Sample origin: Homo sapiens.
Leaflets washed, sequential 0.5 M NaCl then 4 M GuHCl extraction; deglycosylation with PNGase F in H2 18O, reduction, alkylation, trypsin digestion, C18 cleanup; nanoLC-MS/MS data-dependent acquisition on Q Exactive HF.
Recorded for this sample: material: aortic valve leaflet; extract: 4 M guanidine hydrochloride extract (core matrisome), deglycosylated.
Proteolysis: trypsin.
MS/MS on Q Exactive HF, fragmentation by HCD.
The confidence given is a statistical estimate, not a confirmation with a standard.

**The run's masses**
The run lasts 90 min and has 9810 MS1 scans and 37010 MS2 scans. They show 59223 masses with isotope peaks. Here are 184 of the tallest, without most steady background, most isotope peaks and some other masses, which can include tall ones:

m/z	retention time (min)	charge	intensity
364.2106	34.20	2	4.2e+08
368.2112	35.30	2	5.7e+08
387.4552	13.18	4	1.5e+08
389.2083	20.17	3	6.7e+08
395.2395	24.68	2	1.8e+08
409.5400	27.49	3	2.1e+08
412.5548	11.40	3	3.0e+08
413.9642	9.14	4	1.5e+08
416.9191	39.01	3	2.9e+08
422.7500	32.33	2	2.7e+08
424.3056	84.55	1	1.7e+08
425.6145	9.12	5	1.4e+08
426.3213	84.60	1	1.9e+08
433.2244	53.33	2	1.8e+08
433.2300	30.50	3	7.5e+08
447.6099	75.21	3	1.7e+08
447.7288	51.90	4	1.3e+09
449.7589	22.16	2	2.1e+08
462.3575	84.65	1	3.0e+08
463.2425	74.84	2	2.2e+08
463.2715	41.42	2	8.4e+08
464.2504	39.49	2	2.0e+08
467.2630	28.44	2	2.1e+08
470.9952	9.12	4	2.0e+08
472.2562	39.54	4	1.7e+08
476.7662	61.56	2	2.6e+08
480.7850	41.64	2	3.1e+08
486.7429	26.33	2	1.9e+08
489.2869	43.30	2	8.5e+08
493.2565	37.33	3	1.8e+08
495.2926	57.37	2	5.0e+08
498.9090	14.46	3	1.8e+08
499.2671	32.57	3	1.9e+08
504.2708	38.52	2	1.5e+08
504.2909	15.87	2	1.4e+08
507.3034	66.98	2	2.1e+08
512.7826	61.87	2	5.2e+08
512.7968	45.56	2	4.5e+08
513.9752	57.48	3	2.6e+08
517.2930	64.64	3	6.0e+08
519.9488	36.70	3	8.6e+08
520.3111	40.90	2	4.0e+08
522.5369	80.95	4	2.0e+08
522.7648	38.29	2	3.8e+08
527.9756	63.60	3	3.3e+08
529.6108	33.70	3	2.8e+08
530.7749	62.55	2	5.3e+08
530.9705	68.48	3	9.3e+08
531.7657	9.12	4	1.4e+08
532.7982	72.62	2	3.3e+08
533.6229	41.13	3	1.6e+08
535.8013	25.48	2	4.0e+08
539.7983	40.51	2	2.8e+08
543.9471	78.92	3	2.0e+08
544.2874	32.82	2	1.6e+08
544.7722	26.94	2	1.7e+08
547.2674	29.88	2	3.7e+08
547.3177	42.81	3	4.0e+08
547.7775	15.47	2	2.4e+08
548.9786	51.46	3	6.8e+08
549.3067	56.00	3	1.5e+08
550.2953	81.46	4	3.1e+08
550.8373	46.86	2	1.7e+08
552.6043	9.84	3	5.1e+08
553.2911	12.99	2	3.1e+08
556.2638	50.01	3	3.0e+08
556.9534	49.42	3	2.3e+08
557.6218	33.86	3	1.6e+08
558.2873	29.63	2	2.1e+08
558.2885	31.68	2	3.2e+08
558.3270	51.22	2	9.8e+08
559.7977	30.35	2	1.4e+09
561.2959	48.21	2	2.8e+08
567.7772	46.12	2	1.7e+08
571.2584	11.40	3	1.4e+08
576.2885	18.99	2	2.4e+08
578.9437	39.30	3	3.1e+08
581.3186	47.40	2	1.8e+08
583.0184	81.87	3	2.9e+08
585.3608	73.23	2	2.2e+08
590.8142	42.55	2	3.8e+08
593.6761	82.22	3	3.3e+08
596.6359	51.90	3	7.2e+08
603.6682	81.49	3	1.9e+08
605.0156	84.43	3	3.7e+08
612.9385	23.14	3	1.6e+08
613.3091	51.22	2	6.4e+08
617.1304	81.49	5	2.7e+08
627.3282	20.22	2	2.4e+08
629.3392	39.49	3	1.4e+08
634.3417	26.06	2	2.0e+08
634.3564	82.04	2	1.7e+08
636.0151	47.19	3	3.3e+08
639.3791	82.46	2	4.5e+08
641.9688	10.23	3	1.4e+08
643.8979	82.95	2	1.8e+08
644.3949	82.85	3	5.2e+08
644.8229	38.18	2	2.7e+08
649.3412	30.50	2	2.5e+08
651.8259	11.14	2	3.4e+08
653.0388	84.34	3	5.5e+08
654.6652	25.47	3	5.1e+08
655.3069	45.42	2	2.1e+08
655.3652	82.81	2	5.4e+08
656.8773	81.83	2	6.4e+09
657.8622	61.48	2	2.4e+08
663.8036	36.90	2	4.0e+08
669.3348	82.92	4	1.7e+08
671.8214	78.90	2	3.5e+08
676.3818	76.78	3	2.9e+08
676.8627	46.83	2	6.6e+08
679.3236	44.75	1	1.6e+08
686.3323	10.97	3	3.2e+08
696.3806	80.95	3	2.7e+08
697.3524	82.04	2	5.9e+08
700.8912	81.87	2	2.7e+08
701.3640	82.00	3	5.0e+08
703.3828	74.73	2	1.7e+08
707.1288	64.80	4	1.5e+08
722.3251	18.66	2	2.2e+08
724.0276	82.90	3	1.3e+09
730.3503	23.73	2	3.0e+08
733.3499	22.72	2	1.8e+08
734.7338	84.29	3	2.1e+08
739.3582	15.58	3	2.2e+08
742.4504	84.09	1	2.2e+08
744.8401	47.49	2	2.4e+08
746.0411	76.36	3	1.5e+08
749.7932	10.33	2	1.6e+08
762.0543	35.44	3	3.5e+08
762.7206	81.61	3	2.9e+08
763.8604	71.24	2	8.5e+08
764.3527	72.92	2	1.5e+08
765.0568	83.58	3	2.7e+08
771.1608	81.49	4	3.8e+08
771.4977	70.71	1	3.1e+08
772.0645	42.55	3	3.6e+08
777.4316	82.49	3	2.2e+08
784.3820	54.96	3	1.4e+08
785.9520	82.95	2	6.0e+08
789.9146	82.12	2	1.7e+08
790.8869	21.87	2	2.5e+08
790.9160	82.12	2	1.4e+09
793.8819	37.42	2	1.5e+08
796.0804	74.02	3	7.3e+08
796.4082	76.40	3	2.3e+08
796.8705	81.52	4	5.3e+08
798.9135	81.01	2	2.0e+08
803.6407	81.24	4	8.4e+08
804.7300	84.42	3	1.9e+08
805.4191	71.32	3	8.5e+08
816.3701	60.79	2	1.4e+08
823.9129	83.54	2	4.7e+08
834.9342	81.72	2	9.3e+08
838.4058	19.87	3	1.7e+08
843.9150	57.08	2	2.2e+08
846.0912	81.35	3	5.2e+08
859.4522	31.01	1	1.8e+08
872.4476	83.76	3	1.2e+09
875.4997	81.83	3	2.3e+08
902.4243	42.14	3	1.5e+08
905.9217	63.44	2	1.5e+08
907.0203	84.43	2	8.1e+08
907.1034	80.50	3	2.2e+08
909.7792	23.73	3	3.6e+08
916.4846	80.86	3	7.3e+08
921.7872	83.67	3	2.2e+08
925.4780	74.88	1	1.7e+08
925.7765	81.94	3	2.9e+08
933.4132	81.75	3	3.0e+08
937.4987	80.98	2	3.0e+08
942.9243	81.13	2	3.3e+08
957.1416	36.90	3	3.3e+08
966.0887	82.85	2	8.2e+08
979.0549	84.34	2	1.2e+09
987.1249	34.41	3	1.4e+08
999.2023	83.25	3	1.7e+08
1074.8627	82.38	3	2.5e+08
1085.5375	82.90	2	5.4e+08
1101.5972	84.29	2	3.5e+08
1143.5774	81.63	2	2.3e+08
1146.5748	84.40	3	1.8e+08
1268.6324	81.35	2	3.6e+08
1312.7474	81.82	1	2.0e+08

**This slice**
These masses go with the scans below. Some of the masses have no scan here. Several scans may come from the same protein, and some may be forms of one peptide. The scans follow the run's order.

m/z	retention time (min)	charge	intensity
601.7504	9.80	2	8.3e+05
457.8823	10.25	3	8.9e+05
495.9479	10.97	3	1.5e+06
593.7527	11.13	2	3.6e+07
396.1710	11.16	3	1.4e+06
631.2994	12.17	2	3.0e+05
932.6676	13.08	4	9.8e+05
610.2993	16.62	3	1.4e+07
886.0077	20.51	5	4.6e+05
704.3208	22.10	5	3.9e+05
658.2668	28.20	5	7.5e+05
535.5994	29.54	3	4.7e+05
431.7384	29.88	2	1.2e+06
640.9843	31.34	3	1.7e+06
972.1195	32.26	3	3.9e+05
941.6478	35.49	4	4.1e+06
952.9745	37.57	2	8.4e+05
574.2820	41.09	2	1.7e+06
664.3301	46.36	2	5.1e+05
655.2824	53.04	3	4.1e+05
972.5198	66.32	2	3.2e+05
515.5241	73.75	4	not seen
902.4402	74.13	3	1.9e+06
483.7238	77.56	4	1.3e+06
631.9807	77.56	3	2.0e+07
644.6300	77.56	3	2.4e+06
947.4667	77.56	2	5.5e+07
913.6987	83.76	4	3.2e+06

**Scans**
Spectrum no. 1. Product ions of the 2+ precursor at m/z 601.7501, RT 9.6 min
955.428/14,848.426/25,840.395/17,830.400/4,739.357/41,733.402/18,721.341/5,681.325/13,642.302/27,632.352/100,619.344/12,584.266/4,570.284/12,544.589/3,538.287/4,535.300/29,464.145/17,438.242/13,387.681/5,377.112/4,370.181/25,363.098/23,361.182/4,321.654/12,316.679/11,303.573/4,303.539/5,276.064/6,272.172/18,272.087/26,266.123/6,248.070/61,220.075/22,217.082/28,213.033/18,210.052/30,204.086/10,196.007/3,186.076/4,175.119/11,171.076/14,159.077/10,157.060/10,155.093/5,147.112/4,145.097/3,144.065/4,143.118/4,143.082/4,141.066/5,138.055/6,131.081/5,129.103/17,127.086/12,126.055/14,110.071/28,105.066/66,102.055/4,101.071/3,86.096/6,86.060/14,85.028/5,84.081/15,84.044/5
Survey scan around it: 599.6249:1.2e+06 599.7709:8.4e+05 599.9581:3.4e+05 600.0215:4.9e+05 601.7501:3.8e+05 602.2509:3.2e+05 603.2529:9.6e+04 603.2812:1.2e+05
Candidate: SC(+57.02)DTPP(+15.99)PC(+57.02)PR (35%) / SC(+57.02)DTPPP(+15.99)C(+57.02)PR (35%)
Assigned peaks (best match): y1+ (175.119) | a2+ (220.075) | b2+ (248.070) | y2+ (272.172) | y5++ (321.654) | b3+ (363.098) | y6++ (370.181) | int(C(+57.02)DT) (377.112) | b4+ (464.145) | y5+ (642.302) | y6+ (739.357) | y7+ (840.395) | y8+ (955.428)

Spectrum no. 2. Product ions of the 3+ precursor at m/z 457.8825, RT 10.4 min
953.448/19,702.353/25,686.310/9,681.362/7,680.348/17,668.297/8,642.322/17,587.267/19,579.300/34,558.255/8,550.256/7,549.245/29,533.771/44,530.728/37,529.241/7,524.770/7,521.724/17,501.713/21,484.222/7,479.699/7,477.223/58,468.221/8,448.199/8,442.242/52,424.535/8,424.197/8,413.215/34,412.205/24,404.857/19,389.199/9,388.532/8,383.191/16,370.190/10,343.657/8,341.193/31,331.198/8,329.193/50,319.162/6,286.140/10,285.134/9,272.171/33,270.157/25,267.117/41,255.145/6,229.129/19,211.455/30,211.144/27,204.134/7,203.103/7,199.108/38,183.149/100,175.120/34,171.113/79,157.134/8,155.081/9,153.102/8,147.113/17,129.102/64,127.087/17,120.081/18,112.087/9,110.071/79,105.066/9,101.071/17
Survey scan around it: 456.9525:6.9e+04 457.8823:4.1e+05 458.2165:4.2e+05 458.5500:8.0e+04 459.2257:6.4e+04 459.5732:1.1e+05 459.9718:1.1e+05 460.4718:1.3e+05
Candidate: TPLGDTTHTC(+57.02)P(+15.99)R (65%)
Assigned peaks: H immonium (110.071) | R-NH3 immonium (112.087) | a2+ (171.113) | y1+ (175.120) | b2+ (199.108) | y2-H2O+ (270.157) | int(LGD) (286.140) | y5++ (343.657) | int(PLGD) (383.191) | b8++ (412.205) | y3+ (448.199) | y9-H2O++ (521.724) | y9++ (530.728) | y4+ (549.245) | y10++ (587.267) | y5-H2O+ (668.297) | y5+ (686.310)

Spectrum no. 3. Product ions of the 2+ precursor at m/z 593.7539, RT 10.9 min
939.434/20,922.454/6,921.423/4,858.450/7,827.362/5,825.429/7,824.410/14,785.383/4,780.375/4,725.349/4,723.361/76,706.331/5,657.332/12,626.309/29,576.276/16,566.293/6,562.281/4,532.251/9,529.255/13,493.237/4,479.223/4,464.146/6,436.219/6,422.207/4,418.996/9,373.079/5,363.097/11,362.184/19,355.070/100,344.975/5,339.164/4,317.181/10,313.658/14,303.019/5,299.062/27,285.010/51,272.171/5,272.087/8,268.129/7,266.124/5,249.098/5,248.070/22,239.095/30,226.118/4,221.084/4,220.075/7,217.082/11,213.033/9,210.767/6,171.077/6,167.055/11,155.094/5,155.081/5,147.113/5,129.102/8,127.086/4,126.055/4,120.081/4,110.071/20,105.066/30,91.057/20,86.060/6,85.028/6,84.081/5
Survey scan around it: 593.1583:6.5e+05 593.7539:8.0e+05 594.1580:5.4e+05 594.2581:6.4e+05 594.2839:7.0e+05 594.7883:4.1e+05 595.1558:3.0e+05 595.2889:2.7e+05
Candidate: SC(+57.02)DTPPPC(+57.02)PR (99%)
Assigned peaks: a2+ (220.075) | b2+ (248.070) | y2+ (272.171) | y5++ (313.658) | y6++ (362.184) | b3+ (363.097) | b4+ (464.146) | y4+ (529.255) | y5+ (626.309) | y6-NH3+ (706.331) | y6+ (723.361) | y7+ (824.410) | y8-H2O+ (921.423) | y8+ (939.434)

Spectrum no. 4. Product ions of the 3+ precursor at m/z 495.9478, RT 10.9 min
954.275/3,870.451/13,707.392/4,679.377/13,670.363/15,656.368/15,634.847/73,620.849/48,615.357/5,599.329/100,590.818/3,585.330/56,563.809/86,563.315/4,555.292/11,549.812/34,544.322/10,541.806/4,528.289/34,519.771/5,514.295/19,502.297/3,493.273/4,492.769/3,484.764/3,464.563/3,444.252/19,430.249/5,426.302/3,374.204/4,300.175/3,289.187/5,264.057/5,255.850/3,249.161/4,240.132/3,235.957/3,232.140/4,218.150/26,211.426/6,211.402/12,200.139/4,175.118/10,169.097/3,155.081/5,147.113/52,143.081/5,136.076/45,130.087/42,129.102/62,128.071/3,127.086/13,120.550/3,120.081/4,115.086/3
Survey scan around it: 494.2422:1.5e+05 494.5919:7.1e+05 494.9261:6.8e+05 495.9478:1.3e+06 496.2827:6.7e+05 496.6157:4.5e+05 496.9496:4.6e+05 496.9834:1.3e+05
Candidate: LRRPGGSYPAAAAAK (99%)
Assigned peaks: int(AA-CO) (115.086) | b2-NH3++ (127.086) | y1-H2O+ (129.102) | y1-NH3+ (130.087) | Y immonium (136.076) | int(AA) (143.081) | y1+ (147.113) | int(PG) (155.081) | int(PA) (169.097) | y2-H2O+ (200.139) | y2+ (218.150) | int(PAA) (240.132) | y3+ (289.187) | y7++ (300.175) | b8++ (444.252) | b9++ (492.769) | y6+ (502.297) | b10-NH3++ (519.771) | b10++ (528.289) | b11-NH3++ (555.292) | b11++ (563.809) | b12-NH3++ (590.818) | b12++ (599.329) | b13++ (634.847) | b14++ (670.363) | b7-NH3+ (707.392) | b8-NH3+ (870.451)

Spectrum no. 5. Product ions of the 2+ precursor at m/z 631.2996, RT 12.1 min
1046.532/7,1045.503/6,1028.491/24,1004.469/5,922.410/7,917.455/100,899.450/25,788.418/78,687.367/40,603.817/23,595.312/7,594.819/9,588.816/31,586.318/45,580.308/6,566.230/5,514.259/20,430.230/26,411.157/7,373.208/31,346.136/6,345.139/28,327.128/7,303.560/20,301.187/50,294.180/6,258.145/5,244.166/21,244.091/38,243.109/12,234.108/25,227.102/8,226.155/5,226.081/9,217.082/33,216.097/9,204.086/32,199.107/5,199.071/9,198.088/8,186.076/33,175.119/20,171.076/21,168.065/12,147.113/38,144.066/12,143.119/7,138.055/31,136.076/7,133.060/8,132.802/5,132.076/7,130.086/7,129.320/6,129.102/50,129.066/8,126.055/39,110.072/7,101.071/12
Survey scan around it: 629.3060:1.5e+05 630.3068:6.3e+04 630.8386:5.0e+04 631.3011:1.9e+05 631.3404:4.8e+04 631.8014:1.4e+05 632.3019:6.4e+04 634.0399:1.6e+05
Candidate: TDQETTGVEGPK (99%)
Assigned peaks: Q immonium (101.071) | y1-H2O+ (129.102) | y1-NH3+ (130.086) | y1+ (147.113) | b2-H2O+ (199.071) | int(DQ-CO) (216.097) | b2+ (217.082) | y2-H2O+ (226.155) | int(DQ) (244.091) | y2+ (244.166) | int(TGV) (258.145) | y3+ (301.187) | b3-H2O+ (327.128) | b3+ (345.139) | y4+ (430.230) | y10-H2O++ (514.259) | y6+ (586.318) | y7+ (687.367) | y8+ (788.418) | y9-H2O+ (899.450) | y9+ (917.455) | y10-NH3+ (1028.491) | y10+ (1045.503)

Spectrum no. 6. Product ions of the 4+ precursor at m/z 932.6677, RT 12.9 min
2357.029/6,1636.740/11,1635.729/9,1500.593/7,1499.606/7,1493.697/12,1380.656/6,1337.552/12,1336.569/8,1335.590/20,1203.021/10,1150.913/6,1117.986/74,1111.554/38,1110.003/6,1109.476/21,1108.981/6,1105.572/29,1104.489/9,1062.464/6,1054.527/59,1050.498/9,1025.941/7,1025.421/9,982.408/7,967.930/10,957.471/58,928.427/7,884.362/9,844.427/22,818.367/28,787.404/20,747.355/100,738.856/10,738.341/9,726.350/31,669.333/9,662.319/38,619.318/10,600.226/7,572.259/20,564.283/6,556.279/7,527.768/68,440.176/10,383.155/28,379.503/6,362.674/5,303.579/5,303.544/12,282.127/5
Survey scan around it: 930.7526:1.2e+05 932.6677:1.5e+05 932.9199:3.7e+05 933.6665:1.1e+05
Candidate: VGDRGP(+15.99)AGPP(+15.99)GGP(+15.99)GDKGDP(+15.99)GEDGQP(+15.99)GPDGPP(+15.99)GPAGTTGQR (35%)
Assigned peaks: int(P(+15.99)GPD) (383.155) | int(P(+15.99)GPDG) (440.176) | y11++ (527.768) | y12++ (556.279) | int(P(+15.99)GEDGQ) (600.226) | y6+ (619.318) | y14++ (662.319) | b7+ (669.333) | b8+ (726.350) | y16-H2O++ (738.341) | y16++ (747.355) | y8+ (787.404) | b18++ (818.367) | y9+ (844.427) | precursor-NH3++++ (928.427) | y10+ (957.471) | b21++ (967.930) | b22++ (1025.421) | b12+ (1050.498) | y11+ (1054.527) | y23++ (1104.489) | b24-H2O++ (1108.981) | b24-NH3++ (1109.476) | y12+ (1111.554) | b24++ (1117.986) | b26++ (1203.021) | b15+ (1335.590) | b29++ (1337.552) | y15+ (1380.656) | y16+ (1493.697) | b18+ (1635.729) | b18+ M+1 (1636.740)

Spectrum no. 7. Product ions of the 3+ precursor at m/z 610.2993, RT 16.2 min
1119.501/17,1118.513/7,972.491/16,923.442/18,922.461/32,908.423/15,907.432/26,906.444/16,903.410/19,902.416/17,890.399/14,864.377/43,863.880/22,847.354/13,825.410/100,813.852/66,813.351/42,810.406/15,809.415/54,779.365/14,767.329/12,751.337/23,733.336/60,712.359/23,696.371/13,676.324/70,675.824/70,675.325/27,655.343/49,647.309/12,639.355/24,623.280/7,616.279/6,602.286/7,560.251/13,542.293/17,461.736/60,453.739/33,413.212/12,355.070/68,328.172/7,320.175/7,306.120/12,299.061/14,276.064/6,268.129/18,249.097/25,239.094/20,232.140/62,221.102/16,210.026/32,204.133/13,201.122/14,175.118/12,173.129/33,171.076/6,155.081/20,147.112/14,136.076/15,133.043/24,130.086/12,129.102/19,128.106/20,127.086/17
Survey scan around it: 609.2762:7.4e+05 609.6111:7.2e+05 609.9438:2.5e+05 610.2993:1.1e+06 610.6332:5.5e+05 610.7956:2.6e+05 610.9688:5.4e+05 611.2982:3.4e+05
Candidate: VGPP(+15.99)GPSGNAGPP(+15.99)GP(+15.99)P(+15.99)GPAGK (30%)
Assigned peaks: a2+ (129.102) | y1-NH3+ (130.086) | y1+ (147.112) | y2+ (204.133) | int(GPP(+15.99)) (268.129) | y7++ (328.172) | y9++ (413.212) | y10++ (461.736) | y6+ (542.293) | b8-H2O+ (647.309) | y7+ (655.343) | y8+ (712.359) | b9+ (779.365) | y9+ (825.410) | b11-NH3+ (890.399) | b11+ (907.432) | y10+ (922.461)

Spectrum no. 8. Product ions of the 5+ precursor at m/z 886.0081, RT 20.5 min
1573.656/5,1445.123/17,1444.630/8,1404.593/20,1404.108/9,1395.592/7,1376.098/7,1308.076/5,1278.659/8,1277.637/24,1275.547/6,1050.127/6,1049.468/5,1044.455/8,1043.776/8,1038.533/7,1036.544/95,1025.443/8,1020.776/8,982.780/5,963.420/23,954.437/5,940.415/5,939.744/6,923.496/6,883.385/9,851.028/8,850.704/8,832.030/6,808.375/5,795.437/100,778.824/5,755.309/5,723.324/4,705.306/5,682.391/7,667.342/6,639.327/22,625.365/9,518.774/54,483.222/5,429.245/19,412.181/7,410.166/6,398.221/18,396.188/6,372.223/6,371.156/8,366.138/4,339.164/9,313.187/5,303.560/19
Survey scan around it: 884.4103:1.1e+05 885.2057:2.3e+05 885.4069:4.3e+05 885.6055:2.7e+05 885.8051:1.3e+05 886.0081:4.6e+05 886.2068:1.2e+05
Candidate: no confident match

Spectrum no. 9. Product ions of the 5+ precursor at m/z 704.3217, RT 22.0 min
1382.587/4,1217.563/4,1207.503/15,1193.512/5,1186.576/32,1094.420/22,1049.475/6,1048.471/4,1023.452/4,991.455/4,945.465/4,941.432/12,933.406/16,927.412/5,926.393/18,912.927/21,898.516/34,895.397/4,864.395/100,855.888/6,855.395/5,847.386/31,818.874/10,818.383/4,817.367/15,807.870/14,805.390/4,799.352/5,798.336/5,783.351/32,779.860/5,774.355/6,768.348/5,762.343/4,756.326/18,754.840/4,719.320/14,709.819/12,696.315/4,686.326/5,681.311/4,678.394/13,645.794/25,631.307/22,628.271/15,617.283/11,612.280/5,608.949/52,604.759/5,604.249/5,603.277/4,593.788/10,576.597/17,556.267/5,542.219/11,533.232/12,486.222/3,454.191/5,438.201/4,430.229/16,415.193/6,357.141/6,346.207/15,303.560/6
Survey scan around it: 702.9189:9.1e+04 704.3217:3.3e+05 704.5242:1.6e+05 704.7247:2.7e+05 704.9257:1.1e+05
Candidate: GAP(+15.99)GDRGEP(+15.99)GPP(+15.99)GPAGFAGPP(+15.99)GADGQP(+15.99)GAKGEP(+15.99)GDAGAK (35%)
Assigned peaks: y4+ (346.207) | int(AP(+15.99)GD) (357.141) | int(P(+15.99)GPP(+15.99)G) (438.201) | int(PP(+15.99)GAD) (454.191) | int(P(+15.99)GADGQ) (542.219) | y19+++ (576.597) | y13++ (593.788) | y20+++ (608.949) | int(P(+15.99)GDRGE) (628.271) | y7+ (631.307) | b14++ (645.794) | b15++ (681.311) | y15++ (686.326) | b16++ (709.819) | b8+ (756.326) | b17-H2O++ (774.355) | b17++ (783.351) | y9-H2O+ (799.352) | y18++ (807.870) | y9+ (817.367) | b18++ (818.874) | b19++ (847.386) | y19-H2O++ (855.395) | y19-NH3++ (855.888) | y19++ (864.395) | y20++ (912.927) | b10+ (926.393) | y21++ (941.432) | y10+ (945.465) | b11+ (1023.452) | y13+ (1186.576) | b13+ (1193.512)

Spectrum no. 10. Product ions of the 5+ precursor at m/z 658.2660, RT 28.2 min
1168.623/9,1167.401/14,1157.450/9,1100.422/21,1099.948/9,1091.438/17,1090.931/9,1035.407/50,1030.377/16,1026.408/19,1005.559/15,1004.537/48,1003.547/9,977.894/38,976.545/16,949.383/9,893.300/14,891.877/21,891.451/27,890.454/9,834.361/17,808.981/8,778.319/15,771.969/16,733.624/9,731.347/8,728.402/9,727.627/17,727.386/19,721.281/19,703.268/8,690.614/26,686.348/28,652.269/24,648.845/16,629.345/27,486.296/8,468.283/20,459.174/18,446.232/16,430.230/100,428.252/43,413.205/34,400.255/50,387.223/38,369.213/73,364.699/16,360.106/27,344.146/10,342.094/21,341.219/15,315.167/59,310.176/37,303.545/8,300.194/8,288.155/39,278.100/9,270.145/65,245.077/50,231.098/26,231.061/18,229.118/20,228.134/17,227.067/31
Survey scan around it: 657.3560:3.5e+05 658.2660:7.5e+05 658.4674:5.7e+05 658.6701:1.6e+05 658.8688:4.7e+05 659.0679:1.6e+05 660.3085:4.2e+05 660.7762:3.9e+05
Candidate: SVTVVEDDEDEDGDDLLHHHHGSHC(+57.02)SSSGD (99%)
Assigned peaks: b3-H2O+ (270.145) | y3+ (278.100) | b3+ (288.155) | int(VTV) (300.194) | int(EDD-H2O) (342.094) | int(VED) (344.146) | int(EDD) (360.106) | b4-H2O+ (369.213) | b4+ (387.223) | int(VEDD) (459.174) | b5-H2O+ (468.283) | b5+ (486.296) | y18+++ (652.269) | y19+++ (690.614) | y13++ (721.281) | y20+++ (733.624) | y21+++ (771.969) | y15++ (834.361) | y16++ (891.877) | y9+ (893.300) | y17++ (949.383) | y18++ (977.894) | y19-H2O++ (1026.408) | y10+ (1030.377) | y19++ (1035.407) | y20-H2O++ (1090.931) | y20-H2O++ M+1 (1091.438) | y20++ (1099.948) | y21++ (1157.450) | y11+ (1167.401)

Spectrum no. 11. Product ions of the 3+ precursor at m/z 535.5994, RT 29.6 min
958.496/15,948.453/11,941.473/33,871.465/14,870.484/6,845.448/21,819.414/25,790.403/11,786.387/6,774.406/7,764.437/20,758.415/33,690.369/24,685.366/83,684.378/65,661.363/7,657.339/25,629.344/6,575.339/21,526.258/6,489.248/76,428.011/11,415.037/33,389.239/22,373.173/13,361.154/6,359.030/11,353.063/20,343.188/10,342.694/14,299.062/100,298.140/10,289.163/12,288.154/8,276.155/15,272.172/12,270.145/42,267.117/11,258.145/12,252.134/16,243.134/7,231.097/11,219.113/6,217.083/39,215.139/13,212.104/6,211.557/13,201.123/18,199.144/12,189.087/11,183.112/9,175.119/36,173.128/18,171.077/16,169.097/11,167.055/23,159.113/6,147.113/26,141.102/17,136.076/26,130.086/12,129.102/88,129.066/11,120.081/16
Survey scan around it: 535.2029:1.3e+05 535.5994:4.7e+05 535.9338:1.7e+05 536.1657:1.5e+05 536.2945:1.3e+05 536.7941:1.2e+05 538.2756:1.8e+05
Candidate: KC(+57.02)SLPAEEDSVLEK (99%)
Assigned peaks: y1-H2O+ (129.102) | y1-NH3+ (130.086) | y1+ (147.113) | y2-H2O+ (258.145) | y2+ (276.155) | int(PAE) (298.140) | int(C(+57.02)SL) (361.154) | y3+ (389.239) | b4+ (489.248) | y5+ (575.339) | a6+ (629.344) | b6+ (657.339) | y6+ (690.369) | b7+ (786.387) | y7+ (819.414) | y8+ (948.453)

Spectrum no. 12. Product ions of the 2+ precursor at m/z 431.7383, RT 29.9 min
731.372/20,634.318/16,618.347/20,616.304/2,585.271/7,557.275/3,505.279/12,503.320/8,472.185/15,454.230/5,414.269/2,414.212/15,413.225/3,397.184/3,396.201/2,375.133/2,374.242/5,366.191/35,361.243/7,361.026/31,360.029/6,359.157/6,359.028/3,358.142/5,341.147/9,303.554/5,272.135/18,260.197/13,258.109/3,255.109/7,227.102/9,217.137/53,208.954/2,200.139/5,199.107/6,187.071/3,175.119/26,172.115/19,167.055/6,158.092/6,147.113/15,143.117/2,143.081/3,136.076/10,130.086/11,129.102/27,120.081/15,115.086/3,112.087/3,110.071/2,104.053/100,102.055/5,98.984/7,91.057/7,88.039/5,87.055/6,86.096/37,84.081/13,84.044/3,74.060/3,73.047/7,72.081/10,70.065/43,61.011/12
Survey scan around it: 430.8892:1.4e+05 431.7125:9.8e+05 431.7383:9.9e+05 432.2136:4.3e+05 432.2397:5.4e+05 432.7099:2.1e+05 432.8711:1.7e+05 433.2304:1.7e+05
Candidate: KDDEKVK selected as M+1 (70%)
Assigned peaks: V immonium (72.081) | E-H2O immonium (84.044) | K-NH3 immonium (84.081) | D immonium (88.039) | E immonium (102.055) | y1-H2O+ (129.102) | y1-NH3+ (130.086) | y1+ (147.113) | b2-NH3+ (227.102) | b3-H2O+ (341.147) | b3+ (359.157) | y4+ (503.320) | y5+ (618.347)

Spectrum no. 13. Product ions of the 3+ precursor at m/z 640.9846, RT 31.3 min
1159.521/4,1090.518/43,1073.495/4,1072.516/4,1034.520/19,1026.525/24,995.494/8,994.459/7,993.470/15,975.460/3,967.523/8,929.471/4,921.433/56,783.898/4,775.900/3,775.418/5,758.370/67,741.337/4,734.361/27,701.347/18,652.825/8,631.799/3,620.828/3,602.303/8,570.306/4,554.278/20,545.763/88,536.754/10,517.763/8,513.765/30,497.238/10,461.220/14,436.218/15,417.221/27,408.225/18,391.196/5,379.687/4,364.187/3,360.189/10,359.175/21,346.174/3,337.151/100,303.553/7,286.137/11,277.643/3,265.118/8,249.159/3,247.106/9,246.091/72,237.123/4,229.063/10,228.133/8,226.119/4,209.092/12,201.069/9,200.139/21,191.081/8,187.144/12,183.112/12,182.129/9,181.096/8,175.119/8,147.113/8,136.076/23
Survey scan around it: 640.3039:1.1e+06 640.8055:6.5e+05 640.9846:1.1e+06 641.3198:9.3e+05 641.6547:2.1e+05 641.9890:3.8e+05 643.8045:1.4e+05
Candidate: EPQVYTLPPSREEM(+15.99)TK (35%) / EPQVYTLPP(+15.99)SREEMTK (5%)
Assigned peaks (best match): Y immonium (136.076) | y1+ (147.113) | b2-H2O+ (209.092) | b3-H2O+ (337.151) | int(VYT-H2O) (346.174) | int(VYT) (364.187) | int(QVY) (391.196) | b4-H2O+ (436.218) | y8++ (497.238) | y9-CH4SO++ (513.765) | y9-H2O++ (536.754) | y9++ (545.763) | y10-CH4SO++ (570.306) | y10++ (602.303) | y11-CH4SO++ (620.828) | y11++ (652.825) | y12++ (734.361) | y13++ (783.898) | y8-CH4SO+ (929.471) | y8-H2O+ (975.460) | y8+ (993.470) | y9-CH4SO+ (1026.525) | y9-H2O+ (1072.516) | y9-NH3+ (1073.495) | y9+ (1090.518)

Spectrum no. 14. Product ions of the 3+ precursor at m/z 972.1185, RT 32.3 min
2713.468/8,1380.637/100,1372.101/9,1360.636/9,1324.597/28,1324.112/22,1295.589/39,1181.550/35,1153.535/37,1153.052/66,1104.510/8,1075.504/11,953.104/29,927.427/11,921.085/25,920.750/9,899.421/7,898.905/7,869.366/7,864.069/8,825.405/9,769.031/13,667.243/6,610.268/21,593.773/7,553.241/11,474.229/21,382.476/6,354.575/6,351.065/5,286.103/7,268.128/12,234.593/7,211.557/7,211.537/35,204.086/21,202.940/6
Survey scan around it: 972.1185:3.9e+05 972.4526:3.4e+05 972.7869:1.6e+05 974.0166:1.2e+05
Candidate: GPP(+15.99)GPMGPP(+15.99)GLAGPP(+15.99)GESGREGAP(+15.99)GAEGSPGR (20%) / GPP(+15.99)GPMGPP(+15.99)GLAGPP(+15.99)GESGREGAPGAEGSP(+15.99)GR (20%)
Assigned peaks (best match): b3+ (268.128) | b6+ (553.241) | b7+ (610.268) | y19++ (898.905) | b20-NH3++ (899.421) | y30+++ (920.750) | y30+++ M+1 (921.085) | y20++ (927.427) | y31+++ (953.104) | y24++ (1104.510) | y25++ (1153.052) | y26++ (1181.550) | y28++ (1295.589) | y29++ (1324.112) | y30-NH3++ (1372.101) | y30++ (1380.637)

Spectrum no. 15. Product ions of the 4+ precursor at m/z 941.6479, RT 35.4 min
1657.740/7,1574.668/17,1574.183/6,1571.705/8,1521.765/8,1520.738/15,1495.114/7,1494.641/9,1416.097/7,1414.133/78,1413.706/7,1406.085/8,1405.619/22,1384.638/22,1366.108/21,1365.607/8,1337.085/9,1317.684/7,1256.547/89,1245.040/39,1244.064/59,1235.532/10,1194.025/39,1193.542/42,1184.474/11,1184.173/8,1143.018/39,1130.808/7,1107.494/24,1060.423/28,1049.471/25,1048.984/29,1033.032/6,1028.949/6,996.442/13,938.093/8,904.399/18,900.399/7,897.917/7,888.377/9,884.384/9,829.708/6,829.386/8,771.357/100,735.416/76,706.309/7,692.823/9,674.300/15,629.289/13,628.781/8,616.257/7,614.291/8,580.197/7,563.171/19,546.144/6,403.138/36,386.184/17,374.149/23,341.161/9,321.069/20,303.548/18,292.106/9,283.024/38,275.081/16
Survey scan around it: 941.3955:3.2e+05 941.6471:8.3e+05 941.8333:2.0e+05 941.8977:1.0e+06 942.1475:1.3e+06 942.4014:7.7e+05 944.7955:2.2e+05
Candidate: NVC(+57.02)GGQC(+57.02)C(+57.02)PGW(+3.99)TTANSTNHC(+57.02)IKPVC(+57.02)EPPC(+57.02)QNR (25%)
Assigned peaks: int(C(+57.02)GG) (275.081) | b3+ (374.149) | y6++ (386.184) | int(C(+57.02)QN) (403.138) | b6+ (616.257) | y10++ (628.781) | y5+ (674.300) | y11++ (692.823) | y6+ (771.357) | y13++ (829.386) | y30++++ (888.377) | y14++ (897.917) | y7+ (900.399) | y16-H2O++ (996.442) | y17++ (1048.984) | y8+ (1060.423) | y29+++ (1130.808) | y30+++ (1184.173) | y10+ (1256.547) | y23++ (1366.108) | y11+ (1384.638) | y24-H2O++ (1405.619) | y25++ (1494.641) | y26++ (1574.668) | y13+ (1657.740)

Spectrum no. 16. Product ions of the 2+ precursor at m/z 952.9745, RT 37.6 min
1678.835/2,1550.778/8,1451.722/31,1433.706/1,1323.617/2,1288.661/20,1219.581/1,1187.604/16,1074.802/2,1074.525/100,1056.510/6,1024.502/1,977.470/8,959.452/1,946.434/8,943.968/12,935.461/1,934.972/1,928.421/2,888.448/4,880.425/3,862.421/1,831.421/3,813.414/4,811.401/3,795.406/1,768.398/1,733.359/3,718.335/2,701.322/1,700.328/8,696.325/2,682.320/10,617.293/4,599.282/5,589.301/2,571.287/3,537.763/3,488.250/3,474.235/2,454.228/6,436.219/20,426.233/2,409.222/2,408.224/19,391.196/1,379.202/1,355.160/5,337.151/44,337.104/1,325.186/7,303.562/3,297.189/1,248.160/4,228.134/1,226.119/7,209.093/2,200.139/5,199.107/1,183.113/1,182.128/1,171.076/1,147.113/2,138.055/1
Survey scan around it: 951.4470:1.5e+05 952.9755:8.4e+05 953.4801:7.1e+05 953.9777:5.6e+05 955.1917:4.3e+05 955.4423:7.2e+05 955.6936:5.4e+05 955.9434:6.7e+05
Candidate: EPQVYTLPPSREEMTK (99%)
Assigned peaks: y1+ (147.113) | a2+ (199.107) | int(QV-CO) (200.139) | b2-H2O+ (209.093) | int(PQ) (226.119) | int(QV) (228.134) | y2+ (248.160) | int(PQV) (325.186) | b3-H2O+ (337.151) | b3+ (355.160) | y3+ (379.202) | int(QVY) (391.196) | a4+ (426.233) | b4-H2O+ (436.219) | b4+ (454.228) | int(PQVY) (488.250) | y9++ (537.763) | b5-H2O+ (599.282) | b5+ (617.293) | int(PPSREE) (696.325) | b6-H2O+ (700.328) | b6-NH3+ (701.322) | b6+ (718.335) | b7-H2O+ (813.414) | b7+ (831.421) | y7-H2O+ (862.421) | y7+ (880.425) | y15++ (888.448) | precursor-H2O++ (943.968) | y8-H2O+ (959.452) | y8+ (977.470) | y9-H2O+ (1056.510) | y9+ (1074.525) | y10+ (1187.604) | y11+ (1288.661) | y12-H2O+ (1433.706) | y12+ (1451.722) | y13+ (1550.778) | y14+ (1678.835)

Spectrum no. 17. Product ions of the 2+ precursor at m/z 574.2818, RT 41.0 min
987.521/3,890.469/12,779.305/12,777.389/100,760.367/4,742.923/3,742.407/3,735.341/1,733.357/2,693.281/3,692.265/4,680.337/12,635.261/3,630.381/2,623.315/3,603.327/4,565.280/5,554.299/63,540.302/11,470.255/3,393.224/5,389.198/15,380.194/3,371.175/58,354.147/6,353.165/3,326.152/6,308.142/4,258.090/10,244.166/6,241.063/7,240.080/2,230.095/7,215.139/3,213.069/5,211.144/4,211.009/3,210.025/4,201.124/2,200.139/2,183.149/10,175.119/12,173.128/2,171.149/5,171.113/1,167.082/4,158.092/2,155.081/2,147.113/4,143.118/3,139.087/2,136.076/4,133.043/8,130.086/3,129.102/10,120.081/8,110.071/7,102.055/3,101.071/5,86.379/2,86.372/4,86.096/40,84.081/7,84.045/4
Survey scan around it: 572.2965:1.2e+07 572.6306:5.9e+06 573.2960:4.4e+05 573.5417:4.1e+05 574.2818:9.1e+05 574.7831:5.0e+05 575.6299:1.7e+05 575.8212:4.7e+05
Candidate: C(+57.02)PLPGTEAFR (99%)
Assigned peaks: E-H2O immonium (84.045) | L/I immonium (86.096) | E immonium (102.055) | F immonium (120.081) | a1+ (133.043) | int(PG) (155.081) | y1-NH3+ (158.092) | y1+ (175.119) | int(PL-CO) (183.149) | int(PL) (211.144) | a2+ (230.095) | b2-H2O+ (240.080) | b2+ (258.090) | b3-H2O+ (353.165) | b3+ (371.175) | y7-H2O++ (380.194) | y7++ (389.198) | y3+ (393.224) | precursor-H2O++ (565.280) | y5+ (623.315) | y6+ (680.337) | y7-NH3+ (760.367) | y7+ (777.389) | y8+ (890.469) | y9+ (987.521)

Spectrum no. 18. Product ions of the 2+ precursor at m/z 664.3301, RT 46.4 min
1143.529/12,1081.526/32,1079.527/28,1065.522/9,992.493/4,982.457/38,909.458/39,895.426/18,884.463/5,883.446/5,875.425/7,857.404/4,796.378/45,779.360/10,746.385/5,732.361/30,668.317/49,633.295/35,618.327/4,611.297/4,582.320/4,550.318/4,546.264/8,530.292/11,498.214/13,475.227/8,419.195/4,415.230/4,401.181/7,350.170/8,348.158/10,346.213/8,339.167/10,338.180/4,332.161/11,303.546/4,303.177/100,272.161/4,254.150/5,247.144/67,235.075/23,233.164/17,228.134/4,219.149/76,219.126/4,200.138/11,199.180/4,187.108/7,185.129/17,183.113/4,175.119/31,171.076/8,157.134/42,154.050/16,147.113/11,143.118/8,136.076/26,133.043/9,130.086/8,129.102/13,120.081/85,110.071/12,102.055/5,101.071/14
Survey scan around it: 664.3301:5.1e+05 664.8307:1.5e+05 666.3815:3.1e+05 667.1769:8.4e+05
Candidate: AISM(+15.99)LQGLC(+57.02)YR (99%)
Assigned peaks: Q immonium (101.071) | C(cam) immonium (133.043) | Y immonium (136.076) | a2+ (157.134) | y1+ (175.119) | b2+ (185.129) | b3-H2O+ (254.150) | b3+ (272.161) | y2+ (338.180) | int(ISM(+15.99)) (348.158) | b4-H2O+ (401.181) | b4+ (419.195) | y3+ (498.214) | y4+ (611.297) | y5+ (668.317) | y6-NH3+ (779.360) | y6+ (796.378) | y7+ (909.458) | y8-CH4SO+ (992.493) | y9-CH4SO+ (1079.527) | y9+ (1143.529)

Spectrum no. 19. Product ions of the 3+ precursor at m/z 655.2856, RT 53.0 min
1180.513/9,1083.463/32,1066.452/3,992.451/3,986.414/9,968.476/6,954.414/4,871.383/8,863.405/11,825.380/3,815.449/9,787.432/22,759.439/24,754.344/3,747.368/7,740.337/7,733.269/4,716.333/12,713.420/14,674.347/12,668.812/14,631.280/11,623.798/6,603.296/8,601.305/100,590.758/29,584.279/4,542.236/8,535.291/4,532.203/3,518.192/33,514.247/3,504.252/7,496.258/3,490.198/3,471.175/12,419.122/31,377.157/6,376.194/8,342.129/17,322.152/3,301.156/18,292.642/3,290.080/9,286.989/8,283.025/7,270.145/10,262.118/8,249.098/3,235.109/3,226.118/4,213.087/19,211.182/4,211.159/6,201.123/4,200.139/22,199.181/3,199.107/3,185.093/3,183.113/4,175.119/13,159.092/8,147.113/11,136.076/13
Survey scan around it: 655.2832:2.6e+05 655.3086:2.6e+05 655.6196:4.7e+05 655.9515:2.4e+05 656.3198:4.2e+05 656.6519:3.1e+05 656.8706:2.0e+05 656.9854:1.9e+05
Candidate: C(+57.02)EEVIPDEEFDPQNSR (99%)
Assigned peaks: y1+ (175.119) | b2+ (290.080) | y5-NH3++ (292.642) | y5++ (301.156) | int(PDE) (342.129) | y3+ (376.194) | b3+ (419.122) | int(PDEE) (471.175) | a4+ (490.198) | y4+ (504.252) | b4+ (518.192) | y5-NH3+ (584.279) | y5+ (601.305) | b5+ (631.280) | y6+ (716.333) | int(PDEEFD) (733.269) | y7+ (863.405) | y8+ (992.451)

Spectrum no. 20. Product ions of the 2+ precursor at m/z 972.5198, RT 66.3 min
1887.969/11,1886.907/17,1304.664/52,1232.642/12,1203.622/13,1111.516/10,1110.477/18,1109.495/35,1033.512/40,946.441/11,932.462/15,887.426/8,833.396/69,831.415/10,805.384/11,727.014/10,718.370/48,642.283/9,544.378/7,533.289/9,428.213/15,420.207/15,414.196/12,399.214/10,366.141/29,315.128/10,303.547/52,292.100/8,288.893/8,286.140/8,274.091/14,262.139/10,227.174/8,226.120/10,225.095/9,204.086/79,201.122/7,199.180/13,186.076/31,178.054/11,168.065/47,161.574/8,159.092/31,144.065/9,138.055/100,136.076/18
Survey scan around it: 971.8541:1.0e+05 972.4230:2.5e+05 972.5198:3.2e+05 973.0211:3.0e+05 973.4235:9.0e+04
Candidate: LIQDAVTGLTVN(+0.98)GQITGDK (99%)
Assigned peaks: a2+ (199.180) | b2+ (227.174) | y2+ (262.139) | int(DAV) (286.140) | int(QDA) (315.128) | int(QDAV) (414.196) | y4+ (420.207) | int(IQDA) (428.213) | y5+ (533.289) | y7+ (718.370) | y8+ (833.396) | y9+ (932.462) | y10+ (1033.512) | y12+ (1203.622) | y13+ (1304.664)

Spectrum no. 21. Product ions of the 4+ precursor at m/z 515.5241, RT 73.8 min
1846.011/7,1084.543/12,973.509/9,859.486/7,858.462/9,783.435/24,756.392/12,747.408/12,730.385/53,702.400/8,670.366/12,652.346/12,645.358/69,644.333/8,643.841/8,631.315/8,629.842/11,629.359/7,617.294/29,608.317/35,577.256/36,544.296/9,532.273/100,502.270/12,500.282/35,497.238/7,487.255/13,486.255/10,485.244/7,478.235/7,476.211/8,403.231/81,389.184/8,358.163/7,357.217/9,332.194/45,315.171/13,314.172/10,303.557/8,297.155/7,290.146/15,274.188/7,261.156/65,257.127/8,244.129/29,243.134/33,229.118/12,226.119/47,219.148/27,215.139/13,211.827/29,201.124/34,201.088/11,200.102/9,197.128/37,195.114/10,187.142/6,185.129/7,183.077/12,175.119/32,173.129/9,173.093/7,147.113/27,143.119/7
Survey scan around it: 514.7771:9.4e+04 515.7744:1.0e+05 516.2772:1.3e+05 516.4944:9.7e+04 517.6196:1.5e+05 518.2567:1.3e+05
Candidate: KMEIDLKDLEAQIEAANK (99%)
Assigned peaks: y1+ (147.113) | int(EA-CO) (173.093) | int(EA-H2O) (183.077) | int(AQ) (200.102) | int(EA) (201.088) | int(ID-CO) (201.124) | int(EI-CO) (215.139) | int(ID) (229.118) | int(EI) (243.134) | y2-NH3+ (244.129) | int(AAN) (257.127) | y2+ (261.156) | y6-H2O++ (314.172) | y3-NH3+ (315.171) | y3+ (332.194) | int(DLK) (357.217) | int(EID) (358.163) | b3+ (389.184) | y4+ (403.231) | b4-NH3+ (485.244) | int(KDLE) (486.255) | b8++ (487.255) | b4+ (502.270) | y5+ (532.273) | b10++ (608.317) | b5+ (617.294) | b11++ (643.841) | y17+++ (644.333) | y6+ (645.358) | b6+ (730.385) | y7-NH3+ (756.392) | b8+ (973.509)

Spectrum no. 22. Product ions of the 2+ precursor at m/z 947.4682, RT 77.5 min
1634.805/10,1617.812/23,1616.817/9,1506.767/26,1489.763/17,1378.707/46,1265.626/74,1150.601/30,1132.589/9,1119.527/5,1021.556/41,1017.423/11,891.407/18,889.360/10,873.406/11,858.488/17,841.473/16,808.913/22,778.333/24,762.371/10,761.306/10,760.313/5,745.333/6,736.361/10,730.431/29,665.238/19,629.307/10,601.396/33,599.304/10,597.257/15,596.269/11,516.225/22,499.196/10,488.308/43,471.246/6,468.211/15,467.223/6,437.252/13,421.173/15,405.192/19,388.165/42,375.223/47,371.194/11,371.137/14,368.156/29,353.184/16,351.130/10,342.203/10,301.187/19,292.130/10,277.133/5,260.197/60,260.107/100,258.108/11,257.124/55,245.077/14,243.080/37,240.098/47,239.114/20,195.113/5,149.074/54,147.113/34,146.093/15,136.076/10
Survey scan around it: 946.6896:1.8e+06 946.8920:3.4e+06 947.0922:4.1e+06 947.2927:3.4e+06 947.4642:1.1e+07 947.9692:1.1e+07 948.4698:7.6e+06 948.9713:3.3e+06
Candidate: MQQQLDEYQELLDIK (99%)
Assigned peaks: Y immonium (136.076) | y1+ (147.113) | int(QE-H2O) (240.098) | b2-NH3+ (243.080) | int(DE) (245.077) | int(QQ) (257.124) | int(QE) (258.108) | b2+ (260.107) | y2+ (260.197) | int(YQ) (292.130) | int(LLD) (342.203) | int(QEL-H2O) (353.184) | b3-NH3+ (371.137) | int(QEL) (371.194) | y3+ (375.223) | b3+ (388.165) | int(EYQ) (421.173) | int(ELLD) (471.246) | y4+ (488.308) | b4-NH3+ (499.196) | b4+ (516.225) | y5+ (601.396) | b5+ (629.307) | y6+ (730.431) | y13-H2O++ (808.913) | y7-NH3+ (841.473) | y7+ (858.488) | y8+ (1021.556) | y9-H2O+ (1132.589) | y9+ (1150.601) | y10+ (1265.626) | y11+ (1378.707) | y12+ (1506.767) | y13-H2O+ (1616.817) | y13-NH3+ (1617.812)

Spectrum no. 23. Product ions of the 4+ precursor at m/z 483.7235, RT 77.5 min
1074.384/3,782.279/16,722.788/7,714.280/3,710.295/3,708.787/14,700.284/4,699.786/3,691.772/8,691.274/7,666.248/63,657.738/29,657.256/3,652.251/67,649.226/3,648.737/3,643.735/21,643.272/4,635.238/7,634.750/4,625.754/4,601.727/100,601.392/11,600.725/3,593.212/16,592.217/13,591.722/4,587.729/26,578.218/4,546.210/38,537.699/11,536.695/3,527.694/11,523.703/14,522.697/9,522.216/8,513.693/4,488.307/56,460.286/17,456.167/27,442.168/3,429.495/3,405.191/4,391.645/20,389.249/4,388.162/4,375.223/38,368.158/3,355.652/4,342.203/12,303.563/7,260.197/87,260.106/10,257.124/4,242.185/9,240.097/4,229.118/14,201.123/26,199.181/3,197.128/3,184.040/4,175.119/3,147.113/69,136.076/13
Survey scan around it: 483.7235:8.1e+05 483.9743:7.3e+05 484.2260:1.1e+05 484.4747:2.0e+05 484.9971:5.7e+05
Relative to scan 22, this peptide measures about 37.94 Da heavier. The peaks in common include that scan's b2+, b3+, y1+, y2+, y3+, y4+ and y5+.
Candidate: MQQQLDEYQELLDIK, carrying a calcium ion in place of two protons (+37.947 Da) at an undetermined site (90%)
Assigned peaks: Y immonium (136.076) | y1+ (147.113) | y2-H2O+ (242.185) | b2+ (260.106) | y2+ (260.197) | int(LLD) (342.203) | y3+ (375.223) | b3+ (388.162) | y4+ (488.307) | y5+ (601.392) | b6+ (782.279) | b8+ (1074.384)

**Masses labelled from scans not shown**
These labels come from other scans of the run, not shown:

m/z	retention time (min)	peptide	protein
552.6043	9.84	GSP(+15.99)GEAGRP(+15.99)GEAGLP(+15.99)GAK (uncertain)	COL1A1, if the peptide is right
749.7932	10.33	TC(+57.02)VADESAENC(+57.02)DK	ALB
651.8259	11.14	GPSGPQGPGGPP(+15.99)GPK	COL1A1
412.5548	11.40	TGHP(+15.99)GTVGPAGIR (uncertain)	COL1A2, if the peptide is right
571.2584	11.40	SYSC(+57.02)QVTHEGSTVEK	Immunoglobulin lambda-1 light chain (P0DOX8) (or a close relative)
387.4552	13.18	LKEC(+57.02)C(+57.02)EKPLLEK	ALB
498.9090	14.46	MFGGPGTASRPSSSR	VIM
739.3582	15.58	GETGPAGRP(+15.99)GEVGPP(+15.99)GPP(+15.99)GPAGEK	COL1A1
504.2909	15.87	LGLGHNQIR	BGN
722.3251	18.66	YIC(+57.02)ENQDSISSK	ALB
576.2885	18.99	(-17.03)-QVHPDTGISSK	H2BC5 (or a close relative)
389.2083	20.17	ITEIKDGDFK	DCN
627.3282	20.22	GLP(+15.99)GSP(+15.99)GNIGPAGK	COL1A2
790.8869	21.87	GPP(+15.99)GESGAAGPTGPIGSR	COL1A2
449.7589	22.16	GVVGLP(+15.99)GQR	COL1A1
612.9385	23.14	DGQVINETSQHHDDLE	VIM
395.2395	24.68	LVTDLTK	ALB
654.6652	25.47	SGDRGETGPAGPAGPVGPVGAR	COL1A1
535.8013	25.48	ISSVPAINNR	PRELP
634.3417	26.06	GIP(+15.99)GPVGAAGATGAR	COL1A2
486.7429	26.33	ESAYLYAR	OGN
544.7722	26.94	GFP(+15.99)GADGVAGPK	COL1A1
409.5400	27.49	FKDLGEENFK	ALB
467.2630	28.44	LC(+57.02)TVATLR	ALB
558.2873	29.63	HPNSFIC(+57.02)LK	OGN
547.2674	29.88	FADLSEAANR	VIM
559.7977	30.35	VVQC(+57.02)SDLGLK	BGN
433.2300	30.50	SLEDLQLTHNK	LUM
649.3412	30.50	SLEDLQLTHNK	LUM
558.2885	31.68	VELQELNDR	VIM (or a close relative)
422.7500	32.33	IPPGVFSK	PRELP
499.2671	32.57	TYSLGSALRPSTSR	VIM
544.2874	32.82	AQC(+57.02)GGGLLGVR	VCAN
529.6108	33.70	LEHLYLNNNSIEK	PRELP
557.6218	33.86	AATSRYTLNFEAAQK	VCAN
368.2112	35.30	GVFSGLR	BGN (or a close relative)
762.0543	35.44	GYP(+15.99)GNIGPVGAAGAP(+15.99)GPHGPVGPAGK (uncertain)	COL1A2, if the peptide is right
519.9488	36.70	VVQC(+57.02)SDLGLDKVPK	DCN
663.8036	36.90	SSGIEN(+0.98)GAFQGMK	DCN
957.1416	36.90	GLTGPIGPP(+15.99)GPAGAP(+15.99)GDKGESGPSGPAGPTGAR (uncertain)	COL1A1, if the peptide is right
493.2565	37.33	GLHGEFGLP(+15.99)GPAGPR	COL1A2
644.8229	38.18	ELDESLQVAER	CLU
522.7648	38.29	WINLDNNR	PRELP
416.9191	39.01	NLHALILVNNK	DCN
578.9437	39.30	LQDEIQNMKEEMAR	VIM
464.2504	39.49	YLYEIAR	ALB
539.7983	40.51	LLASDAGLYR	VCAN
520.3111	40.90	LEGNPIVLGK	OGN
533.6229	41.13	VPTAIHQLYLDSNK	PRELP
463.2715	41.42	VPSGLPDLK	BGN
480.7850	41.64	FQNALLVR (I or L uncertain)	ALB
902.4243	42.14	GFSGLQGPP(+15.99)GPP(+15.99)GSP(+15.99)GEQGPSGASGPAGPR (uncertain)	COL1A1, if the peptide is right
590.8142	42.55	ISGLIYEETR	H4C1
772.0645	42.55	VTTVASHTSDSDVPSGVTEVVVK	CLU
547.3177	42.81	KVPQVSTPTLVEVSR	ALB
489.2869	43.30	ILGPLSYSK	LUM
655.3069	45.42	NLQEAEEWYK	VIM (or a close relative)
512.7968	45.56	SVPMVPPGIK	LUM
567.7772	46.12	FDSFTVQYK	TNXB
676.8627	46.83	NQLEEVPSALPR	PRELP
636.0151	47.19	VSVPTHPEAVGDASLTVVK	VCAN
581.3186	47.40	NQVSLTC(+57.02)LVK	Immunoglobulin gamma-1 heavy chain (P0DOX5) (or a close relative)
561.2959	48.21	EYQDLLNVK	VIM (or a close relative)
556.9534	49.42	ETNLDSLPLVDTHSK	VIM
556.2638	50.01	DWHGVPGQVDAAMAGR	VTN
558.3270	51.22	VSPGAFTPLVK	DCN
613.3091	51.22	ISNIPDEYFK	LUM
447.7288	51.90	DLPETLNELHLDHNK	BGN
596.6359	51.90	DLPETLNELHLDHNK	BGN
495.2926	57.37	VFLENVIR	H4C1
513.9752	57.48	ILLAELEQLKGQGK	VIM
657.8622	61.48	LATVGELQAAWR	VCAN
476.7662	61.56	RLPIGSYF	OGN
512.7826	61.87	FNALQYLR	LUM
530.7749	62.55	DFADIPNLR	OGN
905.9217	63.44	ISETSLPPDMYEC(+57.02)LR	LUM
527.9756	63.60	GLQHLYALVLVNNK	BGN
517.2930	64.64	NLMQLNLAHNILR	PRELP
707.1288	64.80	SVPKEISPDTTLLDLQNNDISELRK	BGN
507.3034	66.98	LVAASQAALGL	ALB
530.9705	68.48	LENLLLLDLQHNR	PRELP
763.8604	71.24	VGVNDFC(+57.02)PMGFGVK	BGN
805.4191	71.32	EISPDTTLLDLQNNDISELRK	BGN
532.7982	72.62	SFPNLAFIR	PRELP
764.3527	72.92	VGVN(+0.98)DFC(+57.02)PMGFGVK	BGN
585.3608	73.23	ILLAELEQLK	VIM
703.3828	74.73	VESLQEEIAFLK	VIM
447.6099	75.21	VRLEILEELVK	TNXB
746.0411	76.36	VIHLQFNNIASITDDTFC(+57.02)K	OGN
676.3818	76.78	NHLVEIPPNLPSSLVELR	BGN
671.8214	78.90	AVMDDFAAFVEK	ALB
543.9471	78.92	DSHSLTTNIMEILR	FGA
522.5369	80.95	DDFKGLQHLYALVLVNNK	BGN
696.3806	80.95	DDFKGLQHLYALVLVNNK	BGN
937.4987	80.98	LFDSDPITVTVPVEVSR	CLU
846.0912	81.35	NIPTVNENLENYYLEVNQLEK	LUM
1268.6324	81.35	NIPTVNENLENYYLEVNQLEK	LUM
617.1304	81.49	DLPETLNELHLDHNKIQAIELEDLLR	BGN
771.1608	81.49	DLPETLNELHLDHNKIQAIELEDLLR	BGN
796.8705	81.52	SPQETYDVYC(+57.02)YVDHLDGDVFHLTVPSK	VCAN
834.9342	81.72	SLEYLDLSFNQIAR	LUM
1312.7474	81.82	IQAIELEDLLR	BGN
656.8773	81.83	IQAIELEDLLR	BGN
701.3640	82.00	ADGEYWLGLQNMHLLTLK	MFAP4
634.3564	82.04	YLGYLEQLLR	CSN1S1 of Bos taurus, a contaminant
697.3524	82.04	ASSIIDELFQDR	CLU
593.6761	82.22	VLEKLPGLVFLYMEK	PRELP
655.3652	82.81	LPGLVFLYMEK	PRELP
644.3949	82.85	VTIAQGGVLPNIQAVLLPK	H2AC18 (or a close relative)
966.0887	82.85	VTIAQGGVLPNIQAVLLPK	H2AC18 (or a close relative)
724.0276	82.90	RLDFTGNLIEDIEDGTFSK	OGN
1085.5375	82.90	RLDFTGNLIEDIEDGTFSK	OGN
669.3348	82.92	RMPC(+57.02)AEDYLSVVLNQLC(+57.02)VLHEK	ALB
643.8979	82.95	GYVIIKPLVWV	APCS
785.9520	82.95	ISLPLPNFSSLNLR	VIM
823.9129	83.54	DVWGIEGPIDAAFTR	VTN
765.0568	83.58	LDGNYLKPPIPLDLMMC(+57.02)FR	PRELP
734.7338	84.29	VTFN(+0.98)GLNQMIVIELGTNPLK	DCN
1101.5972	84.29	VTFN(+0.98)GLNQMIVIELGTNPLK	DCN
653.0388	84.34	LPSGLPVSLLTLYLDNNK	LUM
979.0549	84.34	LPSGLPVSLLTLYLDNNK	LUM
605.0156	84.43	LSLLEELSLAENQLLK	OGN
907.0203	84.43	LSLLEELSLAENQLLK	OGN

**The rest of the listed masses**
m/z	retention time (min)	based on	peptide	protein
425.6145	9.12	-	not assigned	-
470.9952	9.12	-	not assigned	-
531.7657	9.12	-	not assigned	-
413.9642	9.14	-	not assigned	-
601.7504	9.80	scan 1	SC(+57.02)DTPP(+15.99)PC(+57.02)PR (only a guess)	IGHG3, if the peptide is right
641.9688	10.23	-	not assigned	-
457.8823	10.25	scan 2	TPLGDTTHTC(+57.02)P(+15.99)R (uncertain)	IGHG3, if the peptide is right
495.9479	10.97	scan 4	LRRPGGSYPAAAAAK	LTBP2
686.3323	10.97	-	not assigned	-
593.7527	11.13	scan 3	SC(+57.02)DTPPPC(+57.02)PR	IGHG3
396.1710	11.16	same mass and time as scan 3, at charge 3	SC(+57.02)DTPPPC(+57.02)PR	IGHG3
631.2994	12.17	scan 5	TDQETTGVEGPK	COL1A1
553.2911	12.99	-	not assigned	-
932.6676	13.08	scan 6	VGDRGP(+15.99)AGPP(+15.99)GGP(+15.99)GDKGDP(+15.99)GEDGQP(+15.99)GPDGPP(+15.99)GPAGTTGQR (only a guess)	COL5A2, if the peptide is right
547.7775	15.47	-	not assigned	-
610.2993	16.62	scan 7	VGPP(+15.99)GPSGNAGPP(+15.99)GP(+15.99)P(+15.99)GPAGK (only a guess)	COL1A1, if the peptide is right
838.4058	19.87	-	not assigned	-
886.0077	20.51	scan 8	not assigned	-
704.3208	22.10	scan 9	GAP(+15.99)GDRGEP(+15.99)GPP(+15.99)GPAGFAGPP(+15.99)GADGQP(+15.99)GAKGEP(+15.99)GDAGAK (only a guess)	COL1A1, if the peptide is right
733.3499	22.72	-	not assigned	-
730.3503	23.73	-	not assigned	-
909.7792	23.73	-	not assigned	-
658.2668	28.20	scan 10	SVTVVEDDEDEDGDDLLHHHHGSHC(+57.02)SSSGD	LMNA
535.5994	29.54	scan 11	KC(+57.02)SLPAEEDSVLEK	MAP4
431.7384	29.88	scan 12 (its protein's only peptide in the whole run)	KDDEKVK selected as M+1 (uncertain)	LMOD1, if the peptide is right (rests on one peptide)
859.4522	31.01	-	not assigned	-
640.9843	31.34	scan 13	EPQVYTLPPSREEM(+15.99)TK (only a guess)	IGHG3 (or a close relative), if the peptide is right
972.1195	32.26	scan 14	GPP(+15.99)GPMGPP(+15.99)GLAGPP(+15.99)GESGREGAP(+15.99)GAEGSPGR (only a guess)	COL1A1, if the peptide is right
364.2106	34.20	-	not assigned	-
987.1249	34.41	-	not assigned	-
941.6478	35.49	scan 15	NVC(+57.02)GGQC(+57.02)C(+57.02)PGW(+3.99)TTANSTNHC(+57.02)IKPVC(+57.02)EPPC(+57.02)QNR (only a guess)	LTBP2, if the peptide is right
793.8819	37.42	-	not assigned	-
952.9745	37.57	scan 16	EPQVYTLPPSREEMTK	IGHG3 (or a close relative)
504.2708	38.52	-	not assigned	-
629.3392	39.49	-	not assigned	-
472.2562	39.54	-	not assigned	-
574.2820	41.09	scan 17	C(+57.02)PLPGTEAFR	LTBP2
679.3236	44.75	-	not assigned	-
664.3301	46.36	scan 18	AISM(+15.99)LQGLC(+57.02)YR	LTBP2
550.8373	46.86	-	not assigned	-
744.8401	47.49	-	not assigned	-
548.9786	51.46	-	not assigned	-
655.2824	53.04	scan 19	C(+57.02)EEVIPDEEFDPQNSR	LTBP2
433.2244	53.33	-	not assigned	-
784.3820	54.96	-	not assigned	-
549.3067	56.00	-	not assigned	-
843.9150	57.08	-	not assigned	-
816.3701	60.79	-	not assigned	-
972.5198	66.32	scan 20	LIQDAVTGLTVN(+0.98)GQITGDK	ITIH3
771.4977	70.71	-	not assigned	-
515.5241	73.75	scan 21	KMEIDLKDLEAQIEAANK	MYH10
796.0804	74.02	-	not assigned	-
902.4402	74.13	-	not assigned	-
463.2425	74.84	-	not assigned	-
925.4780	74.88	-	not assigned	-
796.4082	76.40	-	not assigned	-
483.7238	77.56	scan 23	MQQQLDEYQELLDIK and a calcium ion in place of two protons (+37.947 Da), position not fixed by the fragments	LMNA
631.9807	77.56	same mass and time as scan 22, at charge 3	MQQQLDEYQELLDIK	LMNA
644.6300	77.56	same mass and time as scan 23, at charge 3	MQQQLDEYQELLDIK, carrying a calcium ion in place of two protons (+37.947 Da) at an undetermined site	LMNA
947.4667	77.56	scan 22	MQQQLDEYQELLDIK	LMNA
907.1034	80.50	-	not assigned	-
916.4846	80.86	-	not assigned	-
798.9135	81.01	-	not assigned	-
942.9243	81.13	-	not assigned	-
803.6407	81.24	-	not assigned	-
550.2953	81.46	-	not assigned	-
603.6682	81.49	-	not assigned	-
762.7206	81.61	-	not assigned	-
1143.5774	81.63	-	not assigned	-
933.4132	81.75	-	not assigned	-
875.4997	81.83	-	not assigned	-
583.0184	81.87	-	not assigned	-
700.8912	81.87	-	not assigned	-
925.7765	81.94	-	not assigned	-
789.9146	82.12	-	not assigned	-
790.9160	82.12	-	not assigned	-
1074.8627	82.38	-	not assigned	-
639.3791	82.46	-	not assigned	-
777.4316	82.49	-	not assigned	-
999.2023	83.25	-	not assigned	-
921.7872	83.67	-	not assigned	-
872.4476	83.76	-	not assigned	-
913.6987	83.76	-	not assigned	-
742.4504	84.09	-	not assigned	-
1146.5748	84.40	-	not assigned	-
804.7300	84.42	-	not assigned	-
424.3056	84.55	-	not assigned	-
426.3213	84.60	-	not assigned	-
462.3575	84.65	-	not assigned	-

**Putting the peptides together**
- Scans 3 and 16: 2 peptides of Immunoglobulin heavy constant gamma 3 (IGHG3, P01860). These scans cover residues 119-128 and 275-290 of its 446 residues. 1 of the peptides could also come from a close relative. Scans 1, 2 and 13 may belong here too.
- Scans 4, 17, 18 and 19: 4 peptides of Latent-transforming growth factor beta-binding protein 2 (LTBP2, Q14767). These scans cover residues 53-67, 218-233, 666-676 and 712-721 of its 1821 residues. Scan 15 may belong here too.
- Scans 10, 22 and 23: 2 peptides of Prelamin-A/C (LMNA, P02545). These scans cover residues 352-366 and 546-575 of its 664 residues.